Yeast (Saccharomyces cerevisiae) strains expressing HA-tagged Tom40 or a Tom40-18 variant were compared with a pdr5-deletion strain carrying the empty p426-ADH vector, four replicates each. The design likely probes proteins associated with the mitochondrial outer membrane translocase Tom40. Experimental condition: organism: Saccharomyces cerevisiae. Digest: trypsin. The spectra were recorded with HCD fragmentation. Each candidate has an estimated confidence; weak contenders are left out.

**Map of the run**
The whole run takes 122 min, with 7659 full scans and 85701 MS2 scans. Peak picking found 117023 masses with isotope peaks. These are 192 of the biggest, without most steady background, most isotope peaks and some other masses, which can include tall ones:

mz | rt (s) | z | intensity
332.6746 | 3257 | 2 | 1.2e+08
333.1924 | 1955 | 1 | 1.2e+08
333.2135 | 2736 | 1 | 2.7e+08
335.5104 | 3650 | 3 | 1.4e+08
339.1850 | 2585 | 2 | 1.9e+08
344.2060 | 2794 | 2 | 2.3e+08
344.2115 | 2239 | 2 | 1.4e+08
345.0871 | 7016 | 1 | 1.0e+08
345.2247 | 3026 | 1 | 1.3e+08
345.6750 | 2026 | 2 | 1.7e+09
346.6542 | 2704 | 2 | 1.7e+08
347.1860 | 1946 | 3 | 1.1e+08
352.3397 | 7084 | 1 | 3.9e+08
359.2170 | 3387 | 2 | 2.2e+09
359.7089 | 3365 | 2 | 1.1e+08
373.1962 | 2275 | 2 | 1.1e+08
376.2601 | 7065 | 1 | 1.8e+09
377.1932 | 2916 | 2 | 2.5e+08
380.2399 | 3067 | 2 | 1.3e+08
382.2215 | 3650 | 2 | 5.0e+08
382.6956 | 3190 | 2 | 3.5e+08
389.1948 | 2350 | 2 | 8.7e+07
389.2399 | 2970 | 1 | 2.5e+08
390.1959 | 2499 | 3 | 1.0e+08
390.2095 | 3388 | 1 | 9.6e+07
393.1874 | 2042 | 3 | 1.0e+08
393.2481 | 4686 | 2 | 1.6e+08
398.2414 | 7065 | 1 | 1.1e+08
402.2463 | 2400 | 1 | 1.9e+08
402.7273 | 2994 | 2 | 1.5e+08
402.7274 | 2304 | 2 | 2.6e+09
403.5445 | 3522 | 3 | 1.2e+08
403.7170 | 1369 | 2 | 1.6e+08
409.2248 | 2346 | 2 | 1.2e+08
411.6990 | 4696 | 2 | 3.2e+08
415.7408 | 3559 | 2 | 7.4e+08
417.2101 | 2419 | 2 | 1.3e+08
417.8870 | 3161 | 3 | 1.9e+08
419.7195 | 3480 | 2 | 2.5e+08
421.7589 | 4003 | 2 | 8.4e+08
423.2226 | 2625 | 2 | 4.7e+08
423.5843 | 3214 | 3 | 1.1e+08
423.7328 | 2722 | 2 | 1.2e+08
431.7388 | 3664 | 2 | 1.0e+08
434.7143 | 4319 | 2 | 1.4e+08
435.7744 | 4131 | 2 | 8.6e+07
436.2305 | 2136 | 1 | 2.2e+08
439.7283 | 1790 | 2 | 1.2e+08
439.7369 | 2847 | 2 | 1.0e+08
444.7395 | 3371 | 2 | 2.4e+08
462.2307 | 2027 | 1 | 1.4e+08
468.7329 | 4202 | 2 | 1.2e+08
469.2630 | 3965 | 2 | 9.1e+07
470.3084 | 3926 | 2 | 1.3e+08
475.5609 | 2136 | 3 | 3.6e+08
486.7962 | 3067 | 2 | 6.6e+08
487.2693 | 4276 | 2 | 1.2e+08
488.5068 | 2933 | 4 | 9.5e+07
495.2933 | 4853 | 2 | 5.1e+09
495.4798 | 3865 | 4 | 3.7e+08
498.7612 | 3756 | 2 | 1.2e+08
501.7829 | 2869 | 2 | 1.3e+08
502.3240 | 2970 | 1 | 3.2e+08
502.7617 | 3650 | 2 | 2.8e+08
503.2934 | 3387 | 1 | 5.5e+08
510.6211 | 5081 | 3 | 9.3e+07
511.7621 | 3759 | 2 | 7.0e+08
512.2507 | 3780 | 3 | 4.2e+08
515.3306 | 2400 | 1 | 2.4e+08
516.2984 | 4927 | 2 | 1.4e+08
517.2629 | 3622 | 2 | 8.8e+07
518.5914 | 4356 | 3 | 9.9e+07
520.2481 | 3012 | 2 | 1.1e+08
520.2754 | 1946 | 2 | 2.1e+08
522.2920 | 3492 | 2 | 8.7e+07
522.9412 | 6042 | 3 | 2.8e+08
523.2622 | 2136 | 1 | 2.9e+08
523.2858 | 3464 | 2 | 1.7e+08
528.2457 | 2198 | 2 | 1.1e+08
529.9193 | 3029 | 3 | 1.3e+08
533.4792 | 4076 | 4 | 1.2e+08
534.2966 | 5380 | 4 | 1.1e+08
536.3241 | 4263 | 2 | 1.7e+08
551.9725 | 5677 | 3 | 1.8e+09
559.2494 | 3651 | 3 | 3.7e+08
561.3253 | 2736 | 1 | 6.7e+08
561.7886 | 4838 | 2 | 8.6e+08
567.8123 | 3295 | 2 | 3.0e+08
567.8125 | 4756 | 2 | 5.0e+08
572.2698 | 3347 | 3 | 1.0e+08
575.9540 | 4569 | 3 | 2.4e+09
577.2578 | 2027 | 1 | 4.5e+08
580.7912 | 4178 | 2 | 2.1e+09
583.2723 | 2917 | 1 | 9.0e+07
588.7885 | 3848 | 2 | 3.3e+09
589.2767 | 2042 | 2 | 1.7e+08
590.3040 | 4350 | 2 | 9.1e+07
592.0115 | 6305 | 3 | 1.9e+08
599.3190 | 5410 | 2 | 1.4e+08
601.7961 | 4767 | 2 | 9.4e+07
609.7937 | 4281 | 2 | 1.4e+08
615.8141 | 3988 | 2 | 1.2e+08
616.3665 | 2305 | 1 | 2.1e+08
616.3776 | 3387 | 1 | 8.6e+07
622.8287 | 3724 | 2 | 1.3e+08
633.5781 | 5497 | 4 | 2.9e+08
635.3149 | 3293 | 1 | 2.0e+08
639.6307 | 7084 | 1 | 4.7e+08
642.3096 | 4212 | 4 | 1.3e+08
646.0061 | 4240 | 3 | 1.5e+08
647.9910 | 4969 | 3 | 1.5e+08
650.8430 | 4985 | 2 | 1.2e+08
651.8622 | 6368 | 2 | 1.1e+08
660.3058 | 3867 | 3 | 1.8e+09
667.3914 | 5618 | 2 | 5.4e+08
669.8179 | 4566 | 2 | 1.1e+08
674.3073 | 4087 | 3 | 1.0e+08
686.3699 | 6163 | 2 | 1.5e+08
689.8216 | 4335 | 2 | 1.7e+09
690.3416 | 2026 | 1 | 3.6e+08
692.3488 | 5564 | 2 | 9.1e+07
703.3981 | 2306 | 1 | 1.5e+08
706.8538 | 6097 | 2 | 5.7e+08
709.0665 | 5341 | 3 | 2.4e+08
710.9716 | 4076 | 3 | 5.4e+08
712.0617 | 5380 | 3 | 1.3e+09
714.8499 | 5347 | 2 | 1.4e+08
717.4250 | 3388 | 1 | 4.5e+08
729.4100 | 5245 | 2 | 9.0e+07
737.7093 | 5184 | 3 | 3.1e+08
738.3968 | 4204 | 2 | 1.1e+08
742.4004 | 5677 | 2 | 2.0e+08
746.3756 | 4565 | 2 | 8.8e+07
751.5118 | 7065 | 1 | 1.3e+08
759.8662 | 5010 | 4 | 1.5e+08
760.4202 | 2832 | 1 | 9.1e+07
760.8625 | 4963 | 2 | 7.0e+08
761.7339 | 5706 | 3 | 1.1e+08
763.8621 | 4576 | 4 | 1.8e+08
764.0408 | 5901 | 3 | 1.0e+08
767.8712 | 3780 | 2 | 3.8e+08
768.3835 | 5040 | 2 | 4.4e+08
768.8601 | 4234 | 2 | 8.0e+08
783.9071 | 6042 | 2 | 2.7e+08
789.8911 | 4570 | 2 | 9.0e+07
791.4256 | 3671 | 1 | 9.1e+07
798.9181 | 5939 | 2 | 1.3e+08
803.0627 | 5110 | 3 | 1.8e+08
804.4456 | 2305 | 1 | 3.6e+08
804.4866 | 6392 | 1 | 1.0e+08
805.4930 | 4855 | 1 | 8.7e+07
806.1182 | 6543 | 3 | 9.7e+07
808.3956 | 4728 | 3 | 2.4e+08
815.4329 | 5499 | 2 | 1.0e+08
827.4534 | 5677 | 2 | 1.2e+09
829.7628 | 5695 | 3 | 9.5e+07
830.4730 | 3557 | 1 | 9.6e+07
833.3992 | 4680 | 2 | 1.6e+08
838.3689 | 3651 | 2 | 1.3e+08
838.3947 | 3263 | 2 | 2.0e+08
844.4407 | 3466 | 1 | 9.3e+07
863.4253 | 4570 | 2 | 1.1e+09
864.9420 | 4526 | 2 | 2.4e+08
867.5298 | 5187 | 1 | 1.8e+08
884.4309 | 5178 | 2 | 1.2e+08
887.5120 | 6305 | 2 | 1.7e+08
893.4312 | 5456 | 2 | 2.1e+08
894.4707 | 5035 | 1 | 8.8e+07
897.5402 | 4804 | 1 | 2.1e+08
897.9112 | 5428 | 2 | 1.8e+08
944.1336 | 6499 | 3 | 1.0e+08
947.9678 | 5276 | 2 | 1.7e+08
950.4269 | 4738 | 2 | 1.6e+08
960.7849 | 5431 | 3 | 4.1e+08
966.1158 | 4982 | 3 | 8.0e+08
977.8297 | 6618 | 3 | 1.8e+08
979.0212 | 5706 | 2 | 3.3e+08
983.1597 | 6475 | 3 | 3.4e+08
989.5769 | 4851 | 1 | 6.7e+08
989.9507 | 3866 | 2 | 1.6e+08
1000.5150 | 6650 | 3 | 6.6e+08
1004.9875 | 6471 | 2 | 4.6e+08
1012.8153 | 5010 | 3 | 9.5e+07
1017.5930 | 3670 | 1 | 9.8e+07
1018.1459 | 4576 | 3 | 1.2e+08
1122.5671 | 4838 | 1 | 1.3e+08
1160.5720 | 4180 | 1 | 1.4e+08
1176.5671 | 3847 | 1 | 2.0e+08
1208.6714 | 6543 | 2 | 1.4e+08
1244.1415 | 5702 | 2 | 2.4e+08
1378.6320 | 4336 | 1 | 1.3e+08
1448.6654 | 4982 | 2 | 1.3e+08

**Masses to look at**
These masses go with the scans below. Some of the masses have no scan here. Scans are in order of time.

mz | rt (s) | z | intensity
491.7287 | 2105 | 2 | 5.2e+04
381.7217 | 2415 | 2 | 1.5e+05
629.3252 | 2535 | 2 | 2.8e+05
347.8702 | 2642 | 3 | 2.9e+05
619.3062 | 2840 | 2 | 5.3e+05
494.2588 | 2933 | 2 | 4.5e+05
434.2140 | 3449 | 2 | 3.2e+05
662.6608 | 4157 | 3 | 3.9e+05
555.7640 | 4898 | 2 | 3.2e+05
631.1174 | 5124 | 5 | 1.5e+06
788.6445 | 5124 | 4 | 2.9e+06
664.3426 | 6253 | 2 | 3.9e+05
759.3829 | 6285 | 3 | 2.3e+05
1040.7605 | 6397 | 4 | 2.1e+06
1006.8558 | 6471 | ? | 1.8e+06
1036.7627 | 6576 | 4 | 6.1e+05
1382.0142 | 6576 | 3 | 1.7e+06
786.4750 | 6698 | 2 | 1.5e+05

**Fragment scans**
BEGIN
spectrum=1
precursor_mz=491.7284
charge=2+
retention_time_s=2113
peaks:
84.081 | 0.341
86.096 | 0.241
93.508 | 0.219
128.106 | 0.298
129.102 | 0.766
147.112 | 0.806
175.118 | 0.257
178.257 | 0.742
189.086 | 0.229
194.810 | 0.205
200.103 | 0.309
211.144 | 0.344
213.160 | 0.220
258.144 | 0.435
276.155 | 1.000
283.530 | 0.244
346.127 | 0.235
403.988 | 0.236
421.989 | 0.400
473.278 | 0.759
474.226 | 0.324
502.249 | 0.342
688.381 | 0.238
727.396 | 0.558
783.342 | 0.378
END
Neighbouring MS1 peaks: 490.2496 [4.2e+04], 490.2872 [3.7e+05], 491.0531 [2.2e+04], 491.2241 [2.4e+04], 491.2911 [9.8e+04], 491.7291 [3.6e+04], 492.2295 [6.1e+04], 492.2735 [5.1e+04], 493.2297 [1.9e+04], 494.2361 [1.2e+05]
Possible identities: not identified

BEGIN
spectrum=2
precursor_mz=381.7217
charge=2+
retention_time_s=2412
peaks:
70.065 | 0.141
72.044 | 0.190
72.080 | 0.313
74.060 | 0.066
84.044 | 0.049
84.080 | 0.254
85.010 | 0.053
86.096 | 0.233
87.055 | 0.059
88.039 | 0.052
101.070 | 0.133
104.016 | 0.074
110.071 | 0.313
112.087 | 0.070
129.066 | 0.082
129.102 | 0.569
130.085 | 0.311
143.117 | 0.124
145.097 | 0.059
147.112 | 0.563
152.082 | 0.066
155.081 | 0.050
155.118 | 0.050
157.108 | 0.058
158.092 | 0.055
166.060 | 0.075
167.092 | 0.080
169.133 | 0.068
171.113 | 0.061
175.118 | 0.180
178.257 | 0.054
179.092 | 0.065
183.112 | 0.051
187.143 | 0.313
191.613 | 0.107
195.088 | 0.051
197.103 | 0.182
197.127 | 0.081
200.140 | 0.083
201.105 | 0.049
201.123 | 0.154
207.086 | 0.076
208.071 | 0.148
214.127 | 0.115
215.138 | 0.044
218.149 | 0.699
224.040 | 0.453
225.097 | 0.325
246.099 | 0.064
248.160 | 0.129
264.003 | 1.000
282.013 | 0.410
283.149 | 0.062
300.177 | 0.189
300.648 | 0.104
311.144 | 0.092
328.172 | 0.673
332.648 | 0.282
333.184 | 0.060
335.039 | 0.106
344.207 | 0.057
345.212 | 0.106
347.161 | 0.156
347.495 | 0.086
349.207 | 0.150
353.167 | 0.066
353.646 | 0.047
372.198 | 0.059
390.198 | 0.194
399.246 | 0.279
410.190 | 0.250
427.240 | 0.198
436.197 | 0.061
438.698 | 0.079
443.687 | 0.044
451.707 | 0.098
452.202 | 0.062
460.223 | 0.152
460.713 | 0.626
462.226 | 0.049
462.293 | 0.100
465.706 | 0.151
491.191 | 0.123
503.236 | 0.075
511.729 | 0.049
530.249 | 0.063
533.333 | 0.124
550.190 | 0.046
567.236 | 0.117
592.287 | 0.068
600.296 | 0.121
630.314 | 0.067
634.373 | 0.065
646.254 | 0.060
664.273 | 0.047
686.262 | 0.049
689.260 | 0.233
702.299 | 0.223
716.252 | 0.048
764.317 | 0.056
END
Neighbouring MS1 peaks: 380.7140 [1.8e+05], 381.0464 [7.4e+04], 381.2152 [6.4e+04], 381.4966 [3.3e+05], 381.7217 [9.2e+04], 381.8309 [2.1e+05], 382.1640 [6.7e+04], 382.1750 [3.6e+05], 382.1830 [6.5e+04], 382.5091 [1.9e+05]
Possible identities:
#1 GATAITTK (confidence 0.90)
Fragment matches: 129.102 = y1-H2O, 147.112 = y1, 130.085 = y1-NH3, 84.080 = Imm-K-NH3, 86.096 = Imm-L/I, 349.207 = y3, 101.070 = a2, 248.160 = y2, 533.333 = y5, 462.293 = y4, 129.066 = b2, 74.060 = Imm-T, 634.373 = y6, 344.207 = y7-H2O++

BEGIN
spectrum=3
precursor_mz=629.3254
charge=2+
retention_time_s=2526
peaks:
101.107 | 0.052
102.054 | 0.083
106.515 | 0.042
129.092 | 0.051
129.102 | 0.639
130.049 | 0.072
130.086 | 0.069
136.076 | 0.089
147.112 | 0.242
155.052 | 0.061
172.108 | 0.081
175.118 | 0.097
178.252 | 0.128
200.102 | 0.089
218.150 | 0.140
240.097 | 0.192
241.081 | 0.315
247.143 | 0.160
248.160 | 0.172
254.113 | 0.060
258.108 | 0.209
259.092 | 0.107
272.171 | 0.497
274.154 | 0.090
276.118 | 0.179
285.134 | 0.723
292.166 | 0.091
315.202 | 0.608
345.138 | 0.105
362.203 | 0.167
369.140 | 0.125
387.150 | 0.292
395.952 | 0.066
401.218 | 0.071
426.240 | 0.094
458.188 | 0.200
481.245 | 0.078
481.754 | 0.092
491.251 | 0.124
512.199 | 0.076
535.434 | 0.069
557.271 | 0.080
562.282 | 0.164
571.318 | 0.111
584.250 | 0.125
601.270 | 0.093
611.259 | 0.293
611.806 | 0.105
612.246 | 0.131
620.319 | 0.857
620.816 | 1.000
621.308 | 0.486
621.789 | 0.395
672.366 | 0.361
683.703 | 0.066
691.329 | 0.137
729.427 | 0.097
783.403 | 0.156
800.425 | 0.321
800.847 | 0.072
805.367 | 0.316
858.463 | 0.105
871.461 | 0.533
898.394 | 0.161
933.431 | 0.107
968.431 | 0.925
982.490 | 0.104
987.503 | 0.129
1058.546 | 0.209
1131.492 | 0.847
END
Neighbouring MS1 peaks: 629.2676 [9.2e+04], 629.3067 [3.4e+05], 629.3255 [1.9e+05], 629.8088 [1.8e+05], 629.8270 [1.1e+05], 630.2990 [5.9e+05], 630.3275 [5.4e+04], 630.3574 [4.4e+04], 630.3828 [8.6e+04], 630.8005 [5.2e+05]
Possible identities:
#1 QAAEEVTKEPR (confidence 0.99)
Fragment matches: 620.816 = p-NH3++, 620.319 = p-H2O++, 272.171 = y2, 611.259 = b6-NH3, 1058.546 = y9, 987.503 = y8, 858.463 = y7, 729.427 = y6, 175.118 = y1, 200.102 = b2, 102.054 = Imm-E, 172.108 = a2, 512.199 = b5-NH3, 401.218 = y3, 254.113 = b3-NH3, 101.107 = Imm-K
Likely also present: KYYNEAENTK (2+, m/z 630.30): 147.112 = y1, 248.160 = y2, 292.166 = b2, 362.203 = y3, 562.282 = y5, 805.367 = y7, 898.394 = b7, 968.431 = y8, 1131.492 = y9

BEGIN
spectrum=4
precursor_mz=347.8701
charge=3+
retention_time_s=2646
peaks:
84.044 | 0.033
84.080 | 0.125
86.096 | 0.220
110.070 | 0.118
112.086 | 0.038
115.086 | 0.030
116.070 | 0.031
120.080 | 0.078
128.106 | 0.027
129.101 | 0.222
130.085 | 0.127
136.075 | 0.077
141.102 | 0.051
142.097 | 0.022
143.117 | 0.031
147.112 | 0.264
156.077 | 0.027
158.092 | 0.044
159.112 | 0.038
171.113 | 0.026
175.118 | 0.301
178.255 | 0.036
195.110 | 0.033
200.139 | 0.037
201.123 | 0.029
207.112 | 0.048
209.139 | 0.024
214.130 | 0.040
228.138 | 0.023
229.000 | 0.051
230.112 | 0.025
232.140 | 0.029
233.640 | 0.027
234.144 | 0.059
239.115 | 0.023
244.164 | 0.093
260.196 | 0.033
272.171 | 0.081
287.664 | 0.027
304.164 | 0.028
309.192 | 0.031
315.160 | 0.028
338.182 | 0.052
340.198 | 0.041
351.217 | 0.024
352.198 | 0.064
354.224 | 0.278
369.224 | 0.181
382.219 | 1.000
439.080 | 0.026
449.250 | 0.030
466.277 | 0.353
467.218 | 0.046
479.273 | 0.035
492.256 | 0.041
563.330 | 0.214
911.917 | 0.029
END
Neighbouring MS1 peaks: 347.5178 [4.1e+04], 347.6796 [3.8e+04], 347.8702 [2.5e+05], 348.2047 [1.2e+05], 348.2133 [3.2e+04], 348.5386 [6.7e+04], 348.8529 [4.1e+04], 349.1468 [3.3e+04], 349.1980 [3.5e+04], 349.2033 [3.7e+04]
Possible identities:
#1 RGPAPPPPPR (confidence 0.99)
Fragment matches: 382.219 = b4, 466.277 = y4, 175.118 = y1, 354.224 = a4, 563.330 = y5, 369.224 = y3, 272.171 = y2, 352.198 = y3-NH3, 158.092 = y1-NH3, 214.130 = b2, 112.086 = Imm-R-NH3, 479.273 = b5, 449.250 = y4-NH3, 233.640 = y4++

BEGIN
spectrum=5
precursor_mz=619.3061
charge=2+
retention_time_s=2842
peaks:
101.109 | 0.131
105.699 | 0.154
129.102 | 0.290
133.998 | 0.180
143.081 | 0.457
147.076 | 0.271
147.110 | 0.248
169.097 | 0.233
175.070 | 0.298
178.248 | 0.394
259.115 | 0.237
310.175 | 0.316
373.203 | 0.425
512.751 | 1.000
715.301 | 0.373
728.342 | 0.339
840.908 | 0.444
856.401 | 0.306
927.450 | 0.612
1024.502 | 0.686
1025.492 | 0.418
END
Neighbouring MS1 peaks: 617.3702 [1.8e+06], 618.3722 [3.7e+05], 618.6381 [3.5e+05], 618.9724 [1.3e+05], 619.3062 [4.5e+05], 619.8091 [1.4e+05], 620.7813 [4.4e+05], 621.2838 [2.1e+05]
Possible identities:
#1 AAAPAQTTTDYK (confidence 0.99)
Fragment matches: 512.751 = y9++, 1024.502 = y9, 927.450 = y8, 143.081 = b2, 728.342 = y6, 310.175 = y2, 856.401 = y7, 129.102 = y1-H2O, 147.110 = y1, 169.097 = internal-AP

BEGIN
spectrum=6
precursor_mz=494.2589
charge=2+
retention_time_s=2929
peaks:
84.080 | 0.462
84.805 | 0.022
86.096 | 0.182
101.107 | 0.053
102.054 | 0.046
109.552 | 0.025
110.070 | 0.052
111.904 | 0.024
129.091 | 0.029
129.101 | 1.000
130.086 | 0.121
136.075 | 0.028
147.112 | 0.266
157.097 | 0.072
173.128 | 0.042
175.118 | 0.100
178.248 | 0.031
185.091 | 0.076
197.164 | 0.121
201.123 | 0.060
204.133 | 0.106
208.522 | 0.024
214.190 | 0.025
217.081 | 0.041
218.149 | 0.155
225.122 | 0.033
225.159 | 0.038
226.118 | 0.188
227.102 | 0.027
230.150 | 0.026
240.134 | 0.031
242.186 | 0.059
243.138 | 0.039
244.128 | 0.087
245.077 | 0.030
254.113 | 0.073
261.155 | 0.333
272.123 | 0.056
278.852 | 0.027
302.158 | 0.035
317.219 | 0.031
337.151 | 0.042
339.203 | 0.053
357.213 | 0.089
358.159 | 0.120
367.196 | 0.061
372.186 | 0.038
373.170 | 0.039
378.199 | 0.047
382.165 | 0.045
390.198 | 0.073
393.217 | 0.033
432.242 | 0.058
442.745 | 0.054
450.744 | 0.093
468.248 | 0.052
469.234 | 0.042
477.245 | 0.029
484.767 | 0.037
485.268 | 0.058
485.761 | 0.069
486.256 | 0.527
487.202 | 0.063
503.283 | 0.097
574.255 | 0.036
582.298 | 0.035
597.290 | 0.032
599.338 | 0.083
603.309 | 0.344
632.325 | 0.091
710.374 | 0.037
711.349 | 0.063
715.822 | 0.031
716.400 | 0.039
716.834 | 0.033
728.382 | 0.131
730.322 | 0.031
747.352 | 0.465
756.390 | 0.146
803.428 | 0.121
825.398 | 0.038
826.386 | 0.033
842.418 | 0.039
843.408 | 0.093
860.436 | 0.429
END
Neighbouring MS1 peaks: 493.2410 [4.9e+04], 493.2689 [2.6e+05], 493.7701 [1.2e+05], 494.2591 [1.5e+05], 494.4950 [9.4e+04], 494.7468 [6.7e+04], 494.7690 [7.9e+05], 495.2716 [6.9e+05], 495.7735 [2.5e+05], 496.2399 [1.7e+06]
Possible identities:
#1 SPSLPQSSGK (confidence 0.99)
Fragment matches: 129.101 = y1-H2O, 84.080 = Imm-K-NH3, 603.309 = y6, 147.112 = y1, 86.096 = Imm-L/I, 130.086 = y1-NH3, 803.428 = y8, 204.133 = y2, 450.744 = y9++, 244.128 = a3, 185.091 = b2, 254.113 = b3-H2O, 157.097 = a2, 367.196 = b4-H2O, 272.123 = b3, 101.107 = Imm-K, 339.203 = internal-LPQ, 378.199 = y4, 716.400 = y7, 302.158 = y6++, 393.217 = y8-H2O++
Likely also present: KLDELENK (2+, m/z 494.77): 242.186 = b2, 261.155 = y2, 357.213 = b3, 390.198 = y3, 486.256 = b4, 503.283 = y4, 599.338 = b5, 632.325 = y5, 728.382 = b6, 747.352 = y6, 860.436 = y7

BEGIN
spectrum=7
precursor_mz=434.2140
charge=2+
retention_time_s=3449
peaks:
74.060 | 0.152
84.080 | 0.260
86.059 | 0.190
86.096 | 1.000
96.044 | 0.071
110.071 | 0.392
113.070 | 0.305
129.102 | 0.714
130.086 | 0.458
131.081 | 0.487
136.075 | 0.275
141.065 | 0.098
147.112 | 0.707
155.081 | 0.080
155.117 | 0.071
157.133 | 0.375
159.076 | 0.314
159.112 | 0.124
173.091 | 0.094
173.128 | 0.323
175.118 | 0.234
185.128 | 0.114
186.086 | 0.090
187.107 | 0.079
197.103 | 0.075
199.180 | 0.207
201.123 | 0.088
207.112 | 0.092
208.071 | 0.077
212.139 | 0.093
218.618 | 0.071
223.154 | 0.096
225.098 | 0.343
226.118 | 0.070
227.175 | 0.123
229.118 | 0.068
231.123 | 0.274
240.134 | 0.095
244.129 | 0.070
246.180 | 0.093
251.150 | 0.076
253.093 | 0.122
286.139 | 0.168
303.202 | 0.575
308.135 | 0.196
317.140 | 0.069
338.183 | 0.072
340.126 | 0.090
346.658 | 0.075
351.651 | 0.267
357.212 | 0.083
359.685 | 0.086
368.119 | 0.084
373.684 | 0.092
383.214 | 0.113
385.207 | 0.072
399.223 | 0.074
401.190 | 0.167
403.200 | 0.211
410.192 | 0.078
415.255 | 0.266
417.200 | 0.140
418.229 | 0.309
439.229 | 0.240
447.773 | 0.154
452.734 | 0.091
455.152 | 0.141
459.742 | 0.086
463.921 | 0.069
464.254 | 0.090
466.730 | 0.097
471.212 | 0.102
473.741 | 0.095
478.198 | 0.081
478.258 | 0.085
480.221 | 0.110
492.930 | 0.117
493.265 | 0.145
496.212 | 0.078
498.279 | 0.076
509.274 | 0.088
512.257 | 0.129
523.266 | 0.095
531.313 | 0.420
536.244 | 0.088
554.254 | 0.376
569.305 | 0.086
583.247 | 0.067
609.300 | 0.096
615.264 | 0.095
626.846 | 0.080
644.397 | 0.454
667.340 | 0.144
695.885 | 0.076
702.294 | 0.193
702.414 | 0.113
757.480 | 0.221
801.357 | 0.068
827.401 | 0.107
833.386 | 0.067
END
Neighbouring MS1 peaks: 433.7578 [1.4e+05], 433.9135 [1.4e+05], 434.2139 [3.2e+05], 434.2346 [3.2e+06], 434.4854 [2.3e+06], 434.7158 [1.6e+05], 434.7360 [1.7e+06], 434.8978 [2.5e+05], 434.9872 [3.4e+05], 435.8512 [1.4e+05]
Possible identities:
#1 EALDTYR (confidence 0.75)
#2 something else (confidence 0.25)
Fragment matches: 86.096 = Imm-L/I, 554.254 = y4, 136.075 = Imm-Y, 439.229 = y3, 175.118 = y1, 74.060 = Imm-T, 667.340 = y5, 173.091 = a2, 536.244 = y4-H2O, 338.183 = y2

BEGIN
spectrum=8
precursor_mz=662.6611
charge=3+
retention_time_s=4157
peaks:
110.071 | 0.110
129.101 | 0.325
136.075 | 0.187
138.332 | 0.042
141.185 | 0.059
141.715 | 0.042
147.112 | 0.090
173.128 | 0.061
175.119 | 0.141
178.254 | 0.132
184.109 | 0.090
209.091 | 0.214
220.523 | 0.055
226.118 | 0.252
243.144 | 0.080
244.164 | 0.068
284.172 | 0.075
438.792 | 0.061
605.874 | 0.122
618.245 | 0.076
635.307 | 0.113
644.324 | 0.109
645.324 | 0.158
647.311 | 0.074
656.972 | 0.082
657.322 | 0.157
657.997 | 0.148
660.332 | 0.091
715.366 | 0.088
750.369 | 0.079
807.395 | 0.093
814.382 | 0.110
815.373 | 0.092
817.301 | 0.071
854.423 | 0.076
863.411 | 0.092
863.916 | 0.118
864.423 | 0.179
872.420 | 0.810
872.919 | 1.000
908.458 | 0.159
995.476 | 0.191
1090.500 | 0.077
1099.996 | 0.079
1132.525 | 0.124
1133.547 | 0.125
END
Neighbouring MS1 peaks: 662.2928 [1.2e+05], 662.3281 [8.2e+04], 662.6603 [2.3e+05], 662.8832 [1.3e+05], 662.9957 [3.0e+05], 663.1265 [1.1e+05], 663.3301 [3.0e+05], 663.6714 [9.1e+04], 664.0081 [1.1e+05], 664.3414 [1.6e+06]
Possible identities:
#1 NKPNAESLHSTFQEIDR (confidence 0.90)
Fragment matches: 872.919 = y15++ isotope, 872.420 = y15++, 226.118 = b2-NH3, 995.476 = y8, 864.423 = y15-NH3++ isotope, 908.458 = y7, 175.119 = y1, 1132.525 = y9, 863.916 = y15-NH3++, 110.071 = Imm-H, 807.395 = y6, 815.373 = y14-NH3++, 863.411 = y15-H2O++, 660.332 = y5, 243.144 = b2, 854.423 = b8

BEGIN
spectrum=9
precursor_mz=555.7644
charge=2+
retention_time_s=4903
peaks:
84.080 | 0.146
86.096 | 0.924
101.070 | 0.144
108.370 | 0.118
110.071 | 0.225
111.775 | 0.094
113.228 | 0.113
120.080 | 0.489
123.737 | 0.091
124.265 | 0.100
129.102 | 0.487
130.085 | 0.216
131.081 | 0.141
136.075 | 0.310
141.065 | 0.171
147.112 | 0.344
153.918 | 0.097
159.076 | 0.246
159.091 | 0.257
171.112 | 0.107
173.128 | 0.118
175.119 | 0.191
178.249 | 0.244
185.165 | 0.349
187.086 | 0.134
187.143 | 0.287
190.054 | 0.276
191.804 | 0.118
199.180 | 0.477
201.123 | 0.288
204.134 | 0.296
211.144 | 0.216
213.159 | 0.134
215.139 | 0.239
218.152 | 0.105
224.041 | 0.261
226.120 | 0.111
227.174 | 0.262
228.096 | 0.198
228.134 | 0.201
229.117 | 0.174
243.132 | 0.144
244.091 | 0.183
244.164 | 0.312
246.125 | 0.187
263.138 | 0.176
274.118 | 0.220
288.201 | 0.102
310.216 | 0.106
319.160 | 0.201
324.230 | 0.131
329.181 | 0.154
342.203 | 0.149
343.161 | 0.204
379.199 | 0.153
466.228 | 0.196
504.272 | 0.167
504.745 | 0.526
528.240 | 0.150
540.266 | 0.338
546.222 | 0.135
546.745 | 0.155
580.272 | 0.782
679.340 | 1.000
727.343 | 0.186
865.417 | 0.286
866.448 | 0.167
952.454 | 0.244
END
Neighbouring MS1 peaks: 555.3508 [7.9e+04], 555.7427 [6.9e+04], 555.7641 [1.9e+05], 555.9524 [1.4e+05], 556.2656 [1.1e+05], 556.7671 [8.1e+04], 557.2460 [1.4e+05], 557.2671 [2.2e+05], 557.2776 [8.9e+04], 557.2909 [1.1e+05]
Possible identities:
#1 GTSWVNFDGK (confidence 0.99)
Fragment matches: 679.340 = y6, 580.272 = y5, 120.080 = Imm-F, 129.102 = y1-H2O, 147.112 = y1, 204.134 = y2, 865.417 = y7, 159.091 = Imm-W, 159.076 = b2, 952.454 = y8, 130.085 = y1-NH3, 319.160 = y3, 228.096 = b3-H2O, 466.228 = y4, 141.065 = b2-H2O, 84.080 = Imm-K-NH3, 131.081 = a2

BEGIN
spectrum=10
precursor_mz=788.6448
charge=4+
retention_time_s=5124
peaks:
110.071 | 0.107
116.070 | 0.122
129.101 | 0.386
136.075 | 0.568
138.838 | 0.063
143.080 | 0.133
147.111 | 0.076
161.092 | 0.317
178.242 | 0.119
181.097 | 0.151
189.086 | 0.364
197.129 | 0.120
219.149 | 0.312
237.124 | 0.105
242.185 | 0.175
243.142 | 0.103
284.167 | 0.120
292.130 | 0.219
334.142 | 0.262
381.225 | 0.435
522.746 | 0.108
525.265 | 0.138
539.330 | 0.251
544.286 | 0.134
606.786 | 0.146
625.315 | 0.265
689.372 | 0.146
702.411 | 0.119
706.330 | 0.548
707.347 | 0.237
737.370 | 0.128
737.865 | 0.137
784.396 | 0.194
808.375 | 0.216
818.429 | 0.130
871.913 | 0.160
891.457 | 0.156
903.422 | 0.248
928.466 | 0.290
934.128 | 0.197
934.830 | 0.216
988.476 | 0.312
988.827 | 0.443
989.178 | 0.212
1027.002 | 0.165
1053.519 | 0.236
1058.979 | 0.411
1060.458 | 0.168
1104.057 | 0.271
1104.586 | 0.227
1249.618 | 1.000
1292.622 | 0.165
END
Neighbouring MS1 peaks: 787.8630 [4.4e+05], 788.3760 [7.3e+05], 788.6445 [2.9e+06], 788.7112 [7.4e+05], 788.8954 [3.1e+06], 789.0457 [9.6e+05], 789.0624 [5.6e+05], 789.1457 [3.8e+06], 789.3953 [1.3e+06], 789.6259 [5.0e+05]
Possible identities:
#1 STYQESLHGISEDLTLKPVSSATYYPHK (confidence 0.90)
Fragment matches: 1249.618 = y11, 136.075 = Imm-Y, 381.225 = y3, 129.101 = y1-H2O, 189.086 = b2, 161.092 = a2, 625.315 = y11++, 334.142 = b3-H2O, 707.347 = y5, 1053.519 = y9, 292.130 = internal-YQ, 934.128 = y25+++, 784.396 = p-NH3++++, 242.185 = internal-LK, 891.457 = y24+++, 689.372 = y12++, 544.286 = y4, 284.167 = y2, 197.129 = internal-PV, 110.071 = Imm-H, 147.111 = y1

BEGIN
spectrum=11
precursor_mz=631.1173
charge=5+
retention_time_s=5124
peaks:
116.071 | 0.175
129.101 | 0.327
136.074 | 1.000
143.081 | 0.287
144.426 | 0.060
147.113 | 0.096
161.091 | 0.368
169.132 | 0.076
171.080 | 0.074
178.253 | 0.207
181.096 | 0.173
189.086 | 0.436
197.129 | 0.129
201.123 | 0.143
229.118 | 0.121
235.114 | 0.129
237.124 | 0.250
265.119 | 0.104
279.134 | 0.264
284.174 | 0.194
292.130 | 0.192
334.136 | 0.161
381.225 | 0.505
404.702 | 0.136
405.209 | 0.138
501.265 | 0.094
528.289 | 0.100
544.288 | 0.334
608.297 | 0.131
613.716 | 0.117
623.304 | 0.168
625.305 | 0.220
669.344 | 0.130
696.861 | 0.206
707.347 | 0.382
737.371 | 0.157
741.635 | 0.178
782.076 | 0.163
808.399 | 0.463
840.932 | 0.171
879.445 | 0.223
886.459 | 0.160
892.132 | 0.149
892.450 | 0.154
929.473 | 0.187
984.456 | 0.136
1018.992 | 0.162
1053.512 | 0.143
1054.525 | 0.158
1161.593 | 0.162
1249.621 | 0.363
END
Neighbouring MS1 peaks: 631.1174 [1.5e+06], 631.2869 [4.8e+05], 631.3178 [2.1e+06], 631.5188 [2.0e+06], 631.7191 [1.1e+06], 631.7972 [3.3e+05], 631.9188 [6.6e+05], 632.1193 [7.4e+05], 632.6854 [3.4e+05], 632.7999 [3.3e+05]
Same neutral mass as scan 10, in a different charge state and at about the same time. Shared peaks include that scan's y1, y2, y3, y4, y5, y9, y11 and y11++.
Possible identities:
#1 STYQESLHGISEDLTLKPVSSATYYPHK (confidence 0.90)
Fragment matches: 136.074 = Imm-Y, 381.225 = y3, 808.399 = y6, 189.086 = b2, 707.347 = y5, 161.091 = a2, 1249.621 = y11, 544.288 = y4, 129.101 = y1-H2O, 237.124 = internal-TY-CO, 879.445 = y7, 625.305 = y11++, 284.174 = y2, 292.130 = internal-YQ, 334.136 = b3-H2O, 201.123 = internal-SL, 1053.512 = y9, 404.702 = y6++, 197.129 = internal-PV, 229.118 = internal-DL, 613.716 = y27^5, 265.119 = internal-TY, 147.113 = y1, 169.132 = internal-PV-CO

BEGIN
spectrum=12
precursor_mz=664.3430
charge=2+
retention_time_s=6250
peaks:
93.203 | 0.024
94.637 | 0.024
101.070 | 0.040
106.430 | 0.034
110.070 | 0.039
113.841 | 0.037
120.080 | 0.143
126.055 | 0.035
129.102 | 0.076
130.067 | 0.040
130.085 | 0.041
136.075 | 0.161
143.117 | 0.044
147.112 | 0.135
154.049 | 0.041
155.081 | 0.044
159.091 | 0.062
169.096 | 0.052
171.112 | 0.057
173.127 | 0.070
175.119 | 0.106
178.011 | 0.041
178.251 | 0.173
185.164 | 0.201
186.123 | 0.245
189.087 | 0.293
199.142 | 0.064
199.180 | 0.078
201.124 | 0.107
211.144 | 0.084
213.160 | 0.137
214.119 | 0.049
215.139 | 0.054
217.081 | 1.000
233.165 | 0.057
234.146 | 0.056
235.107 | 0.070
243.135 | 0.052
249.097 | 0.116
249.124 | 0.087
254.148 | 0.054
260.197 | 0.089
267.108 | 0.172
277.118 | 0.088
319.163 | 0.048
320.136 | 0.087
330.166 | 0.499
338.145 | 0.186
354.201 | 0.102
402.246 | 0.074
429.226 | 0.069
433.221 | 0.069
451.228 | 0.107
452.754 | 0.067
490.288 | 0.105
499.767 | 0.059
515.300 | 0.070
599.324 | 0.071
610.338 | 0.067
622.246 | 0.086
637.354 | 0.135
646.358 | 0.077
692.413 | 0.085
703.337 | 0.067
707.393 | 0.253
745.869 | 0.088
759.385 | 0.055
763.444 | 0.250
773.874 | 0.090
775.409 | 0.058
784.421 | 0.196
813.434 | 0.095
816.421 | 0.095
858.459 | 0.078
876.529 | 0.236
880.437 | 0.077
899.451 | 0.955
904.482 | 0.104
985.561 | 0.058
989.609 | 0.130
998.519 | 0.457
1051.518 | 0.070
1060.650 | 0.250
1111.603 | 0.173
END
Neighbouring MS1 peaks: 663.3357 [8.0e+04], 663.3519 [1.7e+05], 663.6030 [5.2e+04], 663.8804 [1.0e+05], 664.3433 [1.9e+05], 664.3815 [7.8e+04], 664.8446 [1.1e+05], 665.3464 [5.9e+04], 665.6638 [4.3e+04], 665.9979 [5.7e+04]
Possible identities: not identified

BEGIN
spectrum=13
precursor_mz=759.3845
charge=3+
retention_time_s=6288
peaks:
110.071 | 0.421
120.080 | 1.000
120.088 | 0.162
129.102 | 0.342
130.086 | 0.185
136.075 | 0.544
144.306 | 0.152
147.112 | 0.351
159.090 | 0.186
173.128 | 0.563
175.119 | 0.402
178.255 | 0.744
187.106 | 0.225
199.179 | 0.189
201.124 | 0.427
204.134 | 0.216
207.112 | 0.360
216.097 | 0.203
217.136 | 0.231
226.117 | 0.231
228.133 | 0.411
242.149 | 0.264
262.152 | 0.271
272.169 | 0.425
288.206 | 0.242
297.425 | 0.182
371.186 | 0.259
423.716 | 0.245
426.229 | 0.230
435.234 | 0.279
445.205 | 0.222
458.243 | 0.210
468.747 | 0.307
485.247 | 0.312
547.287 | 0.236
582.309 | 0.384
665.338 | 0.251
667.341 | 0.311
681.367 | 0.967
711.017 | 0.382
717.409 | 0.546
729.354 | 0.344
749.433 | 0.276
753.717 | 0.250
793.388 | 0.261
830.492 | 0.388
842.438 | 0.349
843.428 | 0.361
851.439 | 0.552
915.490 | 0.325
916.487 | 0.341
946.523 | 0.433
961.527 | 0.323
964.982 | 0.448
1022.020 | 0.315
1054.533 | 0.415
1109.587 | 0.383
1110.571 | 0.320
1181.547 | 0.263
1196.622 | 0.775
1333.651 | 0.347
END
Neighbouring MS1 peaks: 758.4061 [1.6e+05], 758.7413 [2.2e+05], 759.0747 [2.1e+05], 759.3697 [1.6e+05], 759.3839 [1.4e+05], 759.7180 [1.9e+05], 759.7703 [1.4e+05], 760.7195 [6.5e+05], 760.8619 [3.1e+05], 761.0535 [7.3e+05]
Possible identities:
#1 FSIDMHLVHSYSDELLTLR (confidence 0.90)
Fragment matches: 120.080 = Imm-F, 1196.622 = y10, 136.075 = Imm-Y, 964.982 = y16++, 946.523 = y8, 110.071 = Imm-H, 175.119 = y1, 1109.587 = y9, 207.112 = a2, 667.341 = y11++, 753.717 = p-NH3+++, 288.206 = y2, 445.205 = b4-H2O

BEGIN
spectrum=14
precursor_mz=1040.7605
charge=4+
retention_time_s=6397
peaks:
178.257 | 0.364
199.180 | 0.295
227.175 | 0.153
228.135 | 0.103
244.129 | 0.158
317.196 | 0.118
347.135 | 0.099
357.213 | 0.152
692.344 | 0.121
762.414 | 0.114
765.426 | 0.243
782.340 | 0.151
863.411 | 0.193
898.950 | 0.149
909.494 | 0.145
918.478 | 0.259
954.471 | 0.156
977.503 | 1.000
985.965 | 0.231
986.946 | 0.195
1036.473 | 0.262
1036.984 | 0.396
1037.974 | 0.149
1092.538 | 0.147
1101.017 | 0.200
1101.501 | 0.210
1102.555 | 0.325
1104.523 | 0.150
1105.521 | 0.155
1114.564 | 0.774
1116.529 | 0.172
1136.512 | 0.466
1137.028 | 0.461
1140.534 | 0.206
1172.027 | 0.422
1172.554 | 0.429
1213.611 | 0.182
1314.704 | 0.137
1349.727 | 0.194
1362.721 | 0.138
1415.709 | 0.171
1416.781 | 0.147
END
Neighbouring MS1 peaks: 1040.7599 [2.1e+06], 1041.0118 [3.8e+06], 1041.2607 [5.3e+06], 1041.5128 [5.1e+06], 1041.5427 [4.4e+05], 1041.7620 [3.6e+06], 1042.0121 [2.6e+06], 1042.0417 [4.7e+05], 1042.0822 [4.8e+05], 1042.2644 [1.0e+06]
Possible identities:
#1 IISGVYEGVTTIELDNLAAETC[+71.0371]AYM[+15.9949]TTVHPDYATLAAR (confidence 0.90)
Fragment matches: 977.503 = y9, 1114.564 = y10, 1136.512 = y20++, 1172.027 = y21++, 1036.984 = y18++ isotope, 199.180 = a2, 1036.473 = y18++, 918.478 = b9, 765.426 = y7, 985.965 = y17++, 1101.017 = y19++, 863.411 = y15++, 1213.611 = y11, 1415.709 = y13, 244.129 = internal-SGV, 227.175 = b2, 357.213 = internal-ISGV, 1104.523 = y20-CH4SO++, 898.950 = y16++, 1362.721 = b13, 1314.704 = y12, 317.196 = y3, 762.414 = b7, 228.135 = internal-NL, 347.135 = internal-TC[+71.0371]A

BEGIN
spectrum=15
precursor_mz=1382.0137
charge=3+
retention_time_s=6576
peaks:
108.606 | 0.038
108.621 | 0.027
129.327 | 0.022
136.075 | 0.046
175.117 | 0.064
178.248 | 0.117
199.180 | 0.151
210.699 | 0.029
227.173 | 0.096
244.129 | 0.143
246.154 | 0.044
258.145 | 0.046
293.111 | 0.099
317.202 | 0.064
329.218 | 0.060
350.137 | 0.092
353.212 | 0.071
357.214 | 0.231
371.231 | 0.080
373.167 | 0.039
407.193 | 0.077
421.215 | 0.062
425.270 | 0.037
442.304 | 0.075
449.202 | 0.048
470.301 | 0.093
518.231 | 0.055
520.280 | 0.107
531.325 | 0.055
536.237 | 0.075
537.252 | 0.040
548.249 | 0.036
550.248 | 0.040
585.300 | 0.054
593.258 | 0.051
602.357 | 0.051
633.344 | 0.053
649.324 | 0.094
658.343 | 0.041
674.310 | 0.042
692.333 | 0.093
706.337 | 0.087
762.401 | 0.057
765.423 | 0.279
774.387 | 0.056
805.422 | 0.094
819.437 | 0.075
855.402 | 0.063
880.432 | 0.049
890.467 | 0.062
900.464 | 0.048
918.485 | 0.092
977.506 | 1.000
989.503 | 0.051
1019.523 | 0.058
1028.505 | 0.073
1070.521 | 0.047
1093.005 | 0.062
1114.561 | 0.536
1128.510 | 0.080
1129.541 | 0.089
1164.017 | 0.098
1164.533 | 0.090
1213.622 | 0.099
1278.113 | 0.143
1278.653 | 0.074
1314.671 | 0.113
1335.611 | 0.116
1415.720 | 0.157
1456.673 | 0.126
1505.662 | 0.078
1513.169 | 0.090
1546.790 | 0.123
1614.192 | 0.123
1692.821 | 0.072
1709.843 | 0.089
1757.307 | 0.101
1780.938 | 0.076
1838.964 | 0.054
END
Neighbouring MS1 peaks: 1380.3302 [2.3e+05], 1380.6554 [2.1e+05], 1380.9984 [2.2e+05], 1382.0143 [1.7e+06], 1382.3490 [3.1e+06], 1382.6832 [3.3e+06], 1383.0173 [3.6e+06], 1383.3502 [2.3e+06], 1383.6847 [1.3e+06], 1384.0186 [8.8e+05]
Against scan 14, the neutral mass is about 15.99 Da lighter. Shared peaks include that scan's b2, b7, b9, y7, y9, y10, y11 and y13. Moved by the same mass, divided by the ion's charge: that scan's y19++ to 1093.005, y20++ to 1128.510.
Possible identities:
#1 IISGVYEGVTTIELDNLAAETC[+71.0371]AYMTTVHPDYATLAAR (confidence 0.90)
Fragment matches: 977.506 = y9, 1114.561 = y10, 765.423 = y7, 357.214 = internal-ISGV, 1415.720 = y13, 199.180 = a2, 244.129 = internal-SGV, 1546.790 = y14, 1314.671 = y12, 293.111 = internal-YE, 1213.622 = y11, 227.173 = b2, 649.324 = y12-NH3++, 470.301 = b5, 350.137 = internal-YEG, 918.485 = b9, 1709.843 = y15, 1128.510 = y20++, 371.231 = b4, 407.193 = internal-SGVY, 819.437 = b8, 442.304 = a5, 1028.505 = y18++, 1692.821 = y15-NH3, 353.212 = b4-H2O, 175.117 = y1, 1093.005 = y19++, 1019.523 = b10, 762.401 = b7, 531.325 = y5, 602.357 = y6, 449.202 = internal-GVYE, 258.145 = internal-ISG, 136.075 = Imm-Y, 246.154 = y2

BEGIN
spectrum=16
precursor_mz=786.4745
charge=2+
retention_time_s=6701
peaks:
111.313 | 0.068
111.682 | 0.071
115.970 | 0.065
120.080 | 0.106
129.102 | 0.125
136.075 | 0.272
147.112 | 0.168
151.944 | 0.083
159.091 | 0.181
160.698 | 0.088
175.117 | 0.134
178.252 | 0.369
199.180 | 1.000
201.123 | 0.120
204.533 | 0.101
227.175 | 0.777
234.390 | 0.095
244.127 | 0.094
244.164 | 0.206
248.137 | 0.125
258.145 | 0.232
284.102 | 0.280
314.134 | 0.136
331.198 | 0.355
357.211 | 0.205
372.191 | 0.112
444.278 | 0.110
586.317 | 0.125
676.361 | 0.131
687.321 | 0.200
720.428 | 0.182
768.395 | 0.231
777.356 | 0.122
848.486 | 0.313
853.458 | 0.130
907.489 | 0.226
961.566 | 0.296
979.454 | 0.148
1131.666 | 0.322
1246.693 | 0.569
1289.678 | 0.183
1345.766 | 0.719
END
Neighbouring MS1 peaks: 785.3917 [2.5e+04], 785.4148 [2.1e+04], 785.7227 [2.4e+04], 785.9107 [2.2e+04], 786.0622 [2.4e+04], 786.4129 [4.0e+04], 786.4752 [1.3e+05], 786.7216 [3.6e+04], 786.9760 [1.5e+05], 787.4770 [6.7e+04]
Possible identities:
#1 IIVDGLLQYILSPK (confidence 0.99)
Fragment matches: 199.180 = a2, 227.175 = b2, 1345.766 = y12, 1246.693 = y11, 331.198 = y3, 1131.666 = y10, 848.486 = y7, 961.566 = y8, 136.075 = Imm-Y, 244.164 = y2, 720.428 = y6, 147.112 = y1, 129.102 = y1-H2O, 201.123 = internal-LS, 444.278 = y4

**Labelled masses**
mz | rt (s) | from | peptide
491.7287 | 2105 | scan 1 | unknown
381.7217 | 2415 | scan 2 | GATAITTK
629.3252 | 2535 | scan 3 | QAAEEVTKEPR
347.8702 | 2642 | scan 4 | RGPAPPPPPR
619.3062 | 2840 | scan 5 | AAAPAQTTTDYK
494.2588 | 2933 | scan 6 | SPSLPQSSGK
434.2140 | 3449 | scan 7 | EALDTYR (uncertain)
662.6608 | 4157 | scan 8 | NKPNAESLHSTFQEIDR
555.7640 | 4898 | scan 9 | GTSWVNFDGK
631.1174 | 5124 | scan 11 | STYQESLHGISEDLTLKPVSSATYYPHK
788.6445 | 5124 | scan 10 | STYQESLHGISEDLTLKPVSSATYYPHK
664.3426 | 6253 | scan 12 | unknown
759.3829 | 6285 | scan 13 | FSIDMHLVHSYSDELLTLR
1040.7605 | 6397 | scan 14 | IISGVYEGVTTIELDNLAAETC[+71.0371]AYM[+15.9949]TTVHPDYATLAAR
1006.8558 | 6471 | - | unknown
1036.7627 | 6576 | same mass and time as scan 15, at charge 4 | IISGVYEGVTTIELDNLAAETC[+71.0371]AYMTTVHPDYATLAAR
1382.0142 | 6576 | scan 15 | IISGVYEGVTTIELDNLAAETC[+71.0371]AYMTTVHPDYATLAAR
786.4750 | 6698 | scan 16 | IIVDGLLQYILSPK